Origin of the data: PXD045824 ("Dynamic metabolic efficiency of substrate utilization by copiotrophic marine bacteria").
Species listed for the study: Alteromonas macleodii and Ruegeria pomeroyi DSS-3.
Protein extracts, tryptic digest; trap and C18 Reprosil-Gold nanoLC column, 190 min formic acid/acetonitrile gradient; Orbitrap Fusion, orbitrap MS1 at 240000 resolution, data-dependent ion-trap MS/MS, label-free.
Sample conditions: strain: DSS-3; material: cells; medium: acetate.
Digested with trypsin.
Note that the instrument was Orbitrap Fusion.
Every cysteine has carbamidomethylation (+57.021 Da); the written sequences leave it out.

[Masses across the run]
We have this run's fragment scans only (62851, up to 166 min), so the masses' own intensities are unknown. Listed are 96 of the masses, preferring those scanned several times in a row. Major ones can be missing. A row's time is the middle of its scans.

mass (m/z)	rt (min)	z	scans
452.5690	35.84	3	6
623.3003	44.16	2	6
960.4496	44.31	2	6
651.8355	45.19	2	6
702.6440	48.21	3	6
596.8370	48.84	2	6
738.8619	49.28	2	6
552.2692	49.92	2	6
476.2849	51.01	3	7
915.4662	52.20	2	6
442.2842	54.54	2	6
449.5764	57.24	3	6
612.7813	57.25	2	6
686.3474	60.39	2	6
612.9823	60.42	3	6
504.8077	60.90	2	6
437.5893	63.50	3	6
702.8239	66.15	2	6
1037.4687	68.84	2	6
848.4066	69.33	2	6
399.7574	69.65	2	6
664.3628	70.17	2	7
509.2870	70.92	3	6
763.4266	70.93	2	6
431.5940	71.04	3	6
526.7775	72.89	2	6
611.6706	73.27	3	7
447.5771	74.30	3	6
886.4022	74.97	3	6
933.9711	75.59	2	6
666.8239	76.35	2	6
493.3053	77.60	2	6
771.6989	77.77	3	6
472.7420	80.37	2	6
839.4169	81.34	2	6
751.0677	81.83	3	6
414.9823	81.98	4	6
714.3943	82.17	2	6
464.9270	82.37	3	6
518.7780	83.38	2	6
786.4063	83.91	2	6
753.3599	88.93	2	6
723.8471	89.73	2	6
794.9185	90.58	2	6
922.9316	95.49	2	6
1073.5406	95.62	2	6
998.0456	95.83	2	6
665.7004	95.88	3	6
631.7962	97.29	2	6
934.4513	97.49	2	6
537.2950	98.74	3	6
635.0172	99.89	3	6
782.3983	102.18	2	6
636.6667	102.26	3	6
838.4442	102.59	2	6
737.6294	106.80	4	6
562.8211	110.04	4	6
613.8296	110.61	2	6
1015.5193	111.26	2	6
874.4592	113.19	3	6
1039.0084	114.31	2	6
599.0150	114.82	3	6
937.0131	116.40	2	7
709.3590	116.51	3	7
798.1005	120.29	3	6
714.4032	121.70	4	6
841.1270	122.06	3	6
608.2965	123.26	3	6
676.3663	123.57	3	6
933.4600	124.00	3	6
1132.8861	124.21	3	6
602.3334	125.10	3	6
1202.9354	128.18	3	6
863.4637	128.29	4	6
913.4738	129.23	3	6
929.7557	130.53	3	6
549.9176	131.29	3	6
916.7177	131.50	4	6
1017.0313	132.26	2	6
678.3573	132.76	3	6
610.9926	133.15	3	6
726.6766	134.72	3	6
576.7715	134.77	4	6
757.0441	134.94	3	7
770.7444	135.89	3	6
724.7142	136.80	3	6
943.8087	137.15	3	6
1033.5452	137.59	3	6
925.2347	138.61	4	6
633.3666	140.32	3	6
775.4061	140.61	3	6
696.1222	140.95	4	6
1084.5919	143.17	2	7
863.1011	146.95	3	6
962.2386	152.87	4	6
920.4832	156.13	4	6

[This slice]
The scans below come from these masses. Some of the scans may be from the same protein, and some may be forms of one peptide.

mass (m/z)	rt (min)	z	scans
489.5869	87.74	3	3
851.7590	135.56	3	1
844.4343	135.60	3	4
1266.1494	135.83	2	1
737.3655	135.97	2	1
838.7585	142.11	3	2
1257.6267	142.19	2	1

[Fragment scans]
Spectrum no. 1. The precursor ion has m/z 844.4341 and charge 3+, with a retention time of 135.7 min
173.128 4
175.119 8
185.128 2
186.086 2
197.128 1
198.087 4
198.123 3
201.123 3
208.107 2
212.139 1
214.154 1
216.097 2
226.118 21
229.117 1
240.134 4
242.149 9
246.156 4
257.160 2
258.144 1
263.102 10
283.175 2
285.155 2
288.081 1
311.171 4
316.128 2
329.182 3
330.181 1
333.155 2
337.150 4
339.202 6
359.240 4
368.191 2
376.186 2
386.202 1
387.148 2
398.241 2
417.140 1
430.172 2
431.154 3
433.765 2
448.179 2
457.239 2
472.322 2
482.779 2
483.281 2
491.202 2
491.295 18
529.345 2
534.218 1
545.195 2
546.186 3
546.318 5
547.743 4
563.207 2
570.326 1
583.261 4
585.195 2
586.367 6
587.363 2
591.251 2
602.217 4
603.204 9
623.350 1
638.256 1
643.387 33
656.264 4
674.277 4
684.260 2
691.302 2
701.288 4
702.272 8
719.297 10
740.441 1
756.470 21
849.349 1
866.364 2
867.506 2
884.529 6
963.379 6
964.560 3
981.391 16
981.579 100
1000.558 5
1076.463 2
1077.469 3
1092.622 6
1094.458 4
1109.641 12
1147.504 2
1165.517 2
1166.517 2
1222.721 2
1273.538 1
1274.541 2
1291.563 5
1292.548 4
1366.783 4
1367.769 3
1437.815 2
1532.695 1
Leading candidate: QGFDDGVFDLAGSLQPQLGGGILAR
Conf.: 0.99
From: YCII-related domain-containing protein (SPO1901, Q5LS68)
What each peak is:
981.579: y10
643.387: y7
226.118: int QP
756.470: y8
491.295: y10++
981.391: b9
1109.641: y11
263.102: int FD
719.297: b7
242.149: int LQ
603.204: b6-NH3
702.272: b7-NH3
175.119: y1
884.529: y9
586.367: y6
339.202: int LQP
1092.622: y11-NH3
963.379: b9-H2O
1291.563: b13-H2O
701.288: b7-H2O
359.240: y3
240.134: int GSL-H2O
246.156: y2
1292.548: b13-NH3
198.087: int AGS-H2O
1366.783: y14
173.128: int SL-CO
311.171: int SLQ-H2O
602.217: b6-H2O
198.123: int QP-CO
546.186: b5-NH3
964.560: y10-NH3
201.123: int SL
329.182: int SLQ
431.154: b4-NH3
483.281: y10-NH3++ isotope
482.779: y10-NH3++
545.195: b5-H2O
691.302: a7
867.506: y9-NH3
216.097: int AGS
1076.463: b10-H2O
430.172: b4-H2O
376.186: int FDL
866.364: b8
1222.721: y12
529.345: y5
285.155: int LGGG
316.128: b3-NH3
563.207: b5
448.179: b4
186.086: b2
387.148: int DDGV
333.155: b3
185.128: int LA
472.322: y4
1166.517: b11 isotope
1165.517: b11
1437.815: y15
1147.504: b11-H2O
288.081: int DDG
849.349: b8-NH3
386.202: int GSLQ
229.117: int DL
258.144: int GSL
214.154: int LQ-CO
1532.695: b15-H2O

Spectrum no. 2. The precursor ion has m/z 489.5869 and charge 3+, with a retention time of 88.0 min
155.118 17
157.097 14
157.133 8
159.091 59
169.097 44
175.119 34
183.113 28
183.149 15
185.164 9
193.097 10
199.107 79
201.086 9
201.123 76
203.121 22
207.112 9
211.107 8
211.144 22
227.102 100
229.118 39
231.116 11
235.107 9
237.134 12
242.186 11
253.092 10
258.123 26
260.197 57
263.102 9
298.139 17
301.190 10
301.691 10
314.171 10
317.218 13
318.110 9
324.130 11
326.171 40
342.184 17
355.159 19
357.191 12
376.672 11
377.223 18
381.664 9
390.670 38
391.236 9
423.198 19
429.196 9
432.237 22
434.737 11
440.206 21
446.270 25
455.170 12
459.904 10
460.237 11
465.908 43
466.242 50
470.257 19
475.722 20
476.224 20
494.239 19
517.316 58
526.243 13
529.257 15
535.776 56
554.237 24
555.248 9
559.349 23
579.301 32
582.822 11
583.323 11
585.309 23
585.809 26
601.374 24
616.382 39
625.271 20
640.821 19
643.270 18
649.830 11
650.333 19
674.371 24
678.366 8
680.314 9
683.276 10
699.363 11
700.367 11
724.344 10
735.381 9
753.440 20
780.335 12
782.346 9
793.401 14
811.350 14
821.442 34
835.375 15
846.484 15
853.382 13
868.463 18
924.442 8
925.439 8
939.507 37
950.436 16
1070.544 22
Leading candidate: APEVMADHVAWLK
Conf.: 0.99
From: YCII-related domain-containing protein (SPO1901, Q5LS68)
What each peak is:
159.091: imm W
517.316: y4
260.197: y2
535.776: y9++
466.242: y12+++ isotope
169.097: b2
465.908: y12+++
326.171: int PEV
616.382: y5
939.507: y8
585.809: y10++ isotope
585.309: y10++
1070.544: y9
476.224: b9++ isotope
753.440: y6
475.722: b9++
640.821: y11-H2O++
423.198: int ADHV
470.257: y8++
377.223: y6++
643.270: int PEVMAD
868.463: y7
298.139: b3
950.436: b9
455.170: int MADH
357.191: int VAW
434.737: y7++
242.186: y2-H2O
324.130: int ADH
649.830: y11++
318.110: int MAD

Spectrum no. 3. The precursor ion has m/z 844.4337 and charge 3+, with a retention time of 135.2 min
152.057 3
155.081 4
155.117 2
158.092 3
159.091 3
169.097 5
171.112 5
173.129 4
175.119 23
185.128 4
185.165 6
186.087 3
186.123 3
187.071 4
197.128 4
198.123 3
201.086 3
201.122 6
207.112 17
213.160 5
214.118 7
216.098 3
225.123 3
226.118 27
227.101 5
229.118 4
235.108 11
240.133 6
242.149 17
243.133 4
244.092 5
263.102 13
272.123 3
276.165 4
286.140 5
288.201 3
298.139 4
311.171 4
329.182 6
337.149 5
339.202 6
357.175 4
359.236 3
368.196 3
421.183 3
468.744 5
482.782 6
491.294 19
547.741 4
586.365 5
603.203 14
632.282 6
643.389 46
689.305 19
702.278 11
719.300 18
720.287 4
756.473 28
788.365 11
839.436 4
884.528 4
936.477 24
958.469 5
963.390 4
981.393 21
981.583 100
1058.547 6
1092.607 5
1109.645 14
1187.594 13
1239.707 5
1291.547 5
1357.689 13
The same precursor as scan 1. Shared peaks include that scan's y3, y6, y7, y8, y9, y10, y10++ and y11.
Leading candidate: QGFDDGVFDLAGSLQPQLGGGILAR
Conf.: 0.90
From: YCII-related domain-containing protein (SPO1901, Q5LS68)
What each peak is:
981.583: y10
643.389: y7
756.473: y8
226.118: int QP
175.119: y1
981.393: b9
491.294: y10++
719.300: b7
242.149: int LQ
603.203: b6-NH3
1109.645: y11
263.102: int FD
702.278: b7-NH3
235.108: int FD-CO
329.182: int SLQ
482.782: y10-NH3++
339.202: int LQP
201.122: int SL
1291.547: b13-H2O
586.365: y6
171.112: int LG
1092.607: y11-NH3
963.390: b9-H2O
173.129: int SL-CO
884.528: y9
229.118: int DL
311.171: int SLQ-H2O
357.175: int DLAG
185.128: int LA
272.123: int DGV
158.092: a2
216.098: int AGS
359.236: y3
186.087: b2
198.123: int QP-CO

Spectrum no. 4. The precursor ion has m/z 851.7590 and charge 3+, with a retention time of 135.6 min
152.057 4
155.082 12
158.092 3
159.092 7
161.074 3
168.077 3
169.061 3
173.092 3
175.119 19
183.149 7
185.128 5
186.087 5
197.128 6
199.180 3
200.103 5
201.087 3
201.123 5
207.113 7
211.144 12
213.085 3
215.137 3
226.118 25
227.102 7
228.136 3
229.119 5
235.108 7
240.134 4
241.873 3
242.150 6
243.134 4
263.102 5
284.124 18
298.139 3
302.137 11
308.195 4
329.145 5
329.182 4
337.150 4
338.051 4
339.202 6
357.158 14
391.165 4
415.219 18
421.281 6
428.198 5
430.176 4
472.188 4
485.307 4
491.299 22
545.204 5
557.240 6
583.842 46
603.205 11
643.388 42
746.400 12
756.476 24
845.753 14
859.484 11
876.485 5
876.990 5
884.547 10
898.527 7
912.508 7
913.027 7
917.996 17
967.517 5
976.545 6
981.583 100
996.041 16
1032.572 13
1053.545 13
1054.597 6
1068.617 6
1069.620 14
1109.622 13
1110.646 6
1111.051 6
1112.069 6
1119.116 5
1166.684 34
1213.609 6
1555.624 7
Compared with scan 1, the neutral mass is about 21.97 Da heavier. Recurring here: that scan's b2, y1, y7, y8, y9, y10, y10++ and y11.
Leading candidate: QGFDDGVFDLAGSLQPQLGGGILAR with a sodium ion in place of a proton (+21.982 Da) (unlocalised)
Conf.: 0.90
From: YCII-related domain-containing protein (SPO1901, Q5LS68)
What each peak is:
981.583: y10
643.388: y7
226.118: int QP
756.476: y8
491.299: y10++
175.119: y1
917.996: y18++
996.041: y20++
845.753: prec-H2O+++
1109.622: y11
1053.545: y21++
603.205: b6-NH3
884.547: y9
235.108: int FD-CO
242.150: int LQ
1111.051: y22++
339.202: int LQP
185.128: int LA
263.102: int FD
545.204: b5-H2O
967.517: y19++
186.087: b2
201.123: int SL
430.176: b4-H2O
329.182: int SLQ
169.061: b2-NH3
168.077: b2-H2O
158.092: a2
228.136: int LGG

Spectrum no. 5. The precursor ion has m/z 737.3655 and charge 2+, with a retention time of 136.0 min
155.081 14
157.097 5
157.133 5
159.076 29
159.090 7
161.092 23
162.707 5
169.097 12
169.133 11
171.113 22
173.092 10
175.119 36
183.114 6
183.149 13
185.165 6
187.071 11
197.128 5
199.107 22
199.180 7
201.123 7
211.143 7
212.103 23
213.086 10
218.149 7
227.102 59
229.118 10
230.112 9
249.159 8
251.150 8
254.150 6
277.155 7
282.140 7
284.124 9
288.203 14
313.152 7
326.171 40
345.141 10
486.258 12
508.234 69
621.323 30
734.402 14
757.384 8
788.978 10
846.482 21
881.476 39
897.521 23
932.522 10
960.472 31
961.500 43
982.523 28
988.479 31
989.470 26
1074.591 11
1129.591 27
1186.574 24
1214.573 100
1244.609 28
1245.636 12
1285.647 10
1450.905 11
Leading candidate: ASADFTFLLPEVAA + a sodium ion in place of a proton (+21.982 Da) (site open)
Conf.: 0.90
From: YCII-related domain-containing protein (SPO1901, Q5LS68)
What each peak is:
1214.573: b11
508.234: y5
881.476: y8
621.323: y6
159.076: b2
1244.609: y11
982.523: y9
1129.591: y10
1186.574: a11
161.092: y2
212.103: b3-H2O
734.402: y7
345.141: b4
230.112: b3

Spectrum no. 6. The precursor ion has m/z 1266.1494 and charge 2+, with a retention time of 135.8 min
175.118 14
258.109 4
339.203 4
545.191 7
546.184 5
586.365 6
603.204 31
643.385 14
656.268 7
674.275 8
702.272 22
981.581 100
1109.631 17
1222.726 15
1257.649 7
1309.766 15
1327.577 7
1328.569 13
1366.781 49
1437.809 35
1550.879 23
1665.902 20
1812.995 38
Same neutral mass as scan 1, in a different charge state and at about the same time. Shared peaks include that scan's y1, y6, y7, y10, y11, y12, y14 and y15.
Leading candidate: QGFDDGVFDLAGSLQPQLGGGILAR
Conf.: 0.99
From: YCII-related domain-containing protein (SPO1901, Q5LS68)
What each peak is:
981.581: y10
1366.781: y14
1812.995: y18
1437.809: y15
603.204: b6-NH3
1550.879: y16
702.272: b7-NH3
1665.902: y17
1109.631: y11
1222.726: y12
1309.766: y13
643.385: y7
175.118: y1
1257.649: prec-NH3++
545.191: b5-H2O
586.365: y6
546.184: b5-NH3
339.203: int LQP

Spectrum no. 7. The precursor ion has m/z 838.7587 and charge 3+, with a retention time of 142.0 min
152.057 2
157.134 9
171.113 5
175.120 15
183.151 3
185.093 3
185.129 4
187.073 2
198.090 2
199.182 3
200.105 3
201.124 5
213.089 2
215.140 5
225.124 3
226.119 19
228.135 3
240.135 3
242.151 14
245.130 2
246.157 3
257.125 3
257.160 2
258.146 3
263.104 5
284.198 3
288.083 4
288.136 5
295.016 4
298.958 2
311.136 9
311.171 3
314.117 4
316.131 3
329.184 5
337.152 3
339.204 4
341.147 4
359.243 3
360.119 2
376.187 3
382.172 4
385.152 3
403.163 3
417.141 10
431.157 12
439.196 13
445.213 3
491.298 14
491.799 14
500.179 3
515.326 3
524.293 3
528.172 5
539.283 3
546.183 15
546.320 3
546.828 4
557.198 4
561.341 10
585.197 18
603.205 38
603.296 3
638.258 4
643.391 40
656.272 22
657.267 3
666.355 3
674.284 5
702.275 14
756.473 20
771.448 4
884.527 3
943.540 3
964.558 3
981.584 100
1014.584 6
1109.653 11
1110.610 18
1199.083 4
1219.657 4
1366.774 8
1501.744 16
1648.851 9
Relative to scan 3, the neutral mass is about 17.03 Da lighter. The peaks in common include that scan's y1, y3, y7, y8, y9, y10, y10++ and y11. Shifted by that mass: scan 3's b7 to 702.275.
Leading candidate: (pyro)-QGFDDGVFDLAGSLQPQLGGGILAR
Conf.: 0.99
From: YCII-related domain-containing protein (SPO1901, Q5LS68)
What each peak is:
981.584: y10
643.391: y7
603.205: b6
756.473: y8
226.119: int QP
585.197: b6-H2O
175.120: y1
546.183: b5
242.151: int LQ
491.799: y10++ isotope
702.275: b7
491.298: y10++
431.157: b4
1109.653: y11
157.134: int LA-CO
1366.774: y14
528.172: b5-H2O
171.113: int LG
263.104: int FD
329.184: int SLQ
288.136: a3
674.284: a7
201.124: int SL
185.129: int LA
339.204: int LQP
288.083: int DDG
964.558: y10-NH3
240.135: int GSL-H2O
246.157: y2
316.131: b3
884.527: y9
311.171: int SLQ-H2O
359.243: y3
376.187: int FDL
258.146: int GSL
228.135: int LGG
403.163: a4
284.198: int GIL

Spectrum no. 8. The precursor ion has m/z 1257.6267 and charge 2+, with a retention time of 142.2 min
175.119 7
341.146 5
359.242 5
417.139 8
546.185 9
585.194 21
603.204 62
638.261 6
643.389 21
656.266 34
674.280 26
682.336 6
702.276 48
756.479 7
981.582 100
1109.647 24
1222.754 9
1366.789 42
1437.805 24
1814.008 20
Same neutral mass as scan 7, at another charge and at about the same time. Shared peaks include that scan's b7, y1, y3, y7, y8, y10, y11 and y14.
Leading candidate: (pyro)-QGFDDGVFDLAGSLQPQLGGGILAR
Conf.: 0.90
From: YCII-related domain-containing protein (SPO1901, Q5LS68)
What each peak is:
981.582: y10
603.204: b6
702.276: b7
1366.789: y14
674.280: a7
1437.805: y15
1109.647: y11
643.389: y7
585.194: b6-H2O
546.185: b5
756.479: y8
175.119: y1
359.242: y3

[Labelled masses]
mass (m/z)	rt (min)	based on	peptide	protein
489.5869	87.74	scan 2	APEVMADHVAWLK	YCII-related domain-containing protein (Q5LS68)
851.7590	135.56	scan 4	QGFDDGVFDLAGSLQPQLGGGILAR plus a sodium ion in place of a proton (+21.982 Da), site not determined	YCII-related domain-containing protein (Q5LS68)
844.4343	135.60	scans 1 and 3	QGFDDGVFDLAGSLQPQLGGGILAR	YCII-related domain-containing protein (Q5LS68)
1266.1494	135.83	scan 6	QGFDDGVFDLAGSLQPQLGGGILAR	YCII-related domain-containing protein (Q5LS68)
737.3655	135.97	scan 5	ASADFTFLLPEVAA and a sodium ion in place of a proton (+21.982 Da), position not fixed by the fragments	YCII-related domain-containing protein (Q5LS68)
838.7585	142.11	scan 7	(pyro)-QGFDDGVFDLAGSLQPQLGGGILAR	YCII-related domain-containing protein (Q5LS68)
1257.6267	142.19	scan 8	(pyro)-QGFDDGVFDLAGSLQPQLGGGILAR	YCII-related domain-containing protein (Q5LS68)

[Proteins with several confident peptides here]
- Scans 1, 2, 3, 4, 5, 6, 7 and 8: 3 peptides of YCII-related domain-containing protein (SPO1901, Q5LS68). These scans cover residues 15-52 and 86-99 of its 99 residues.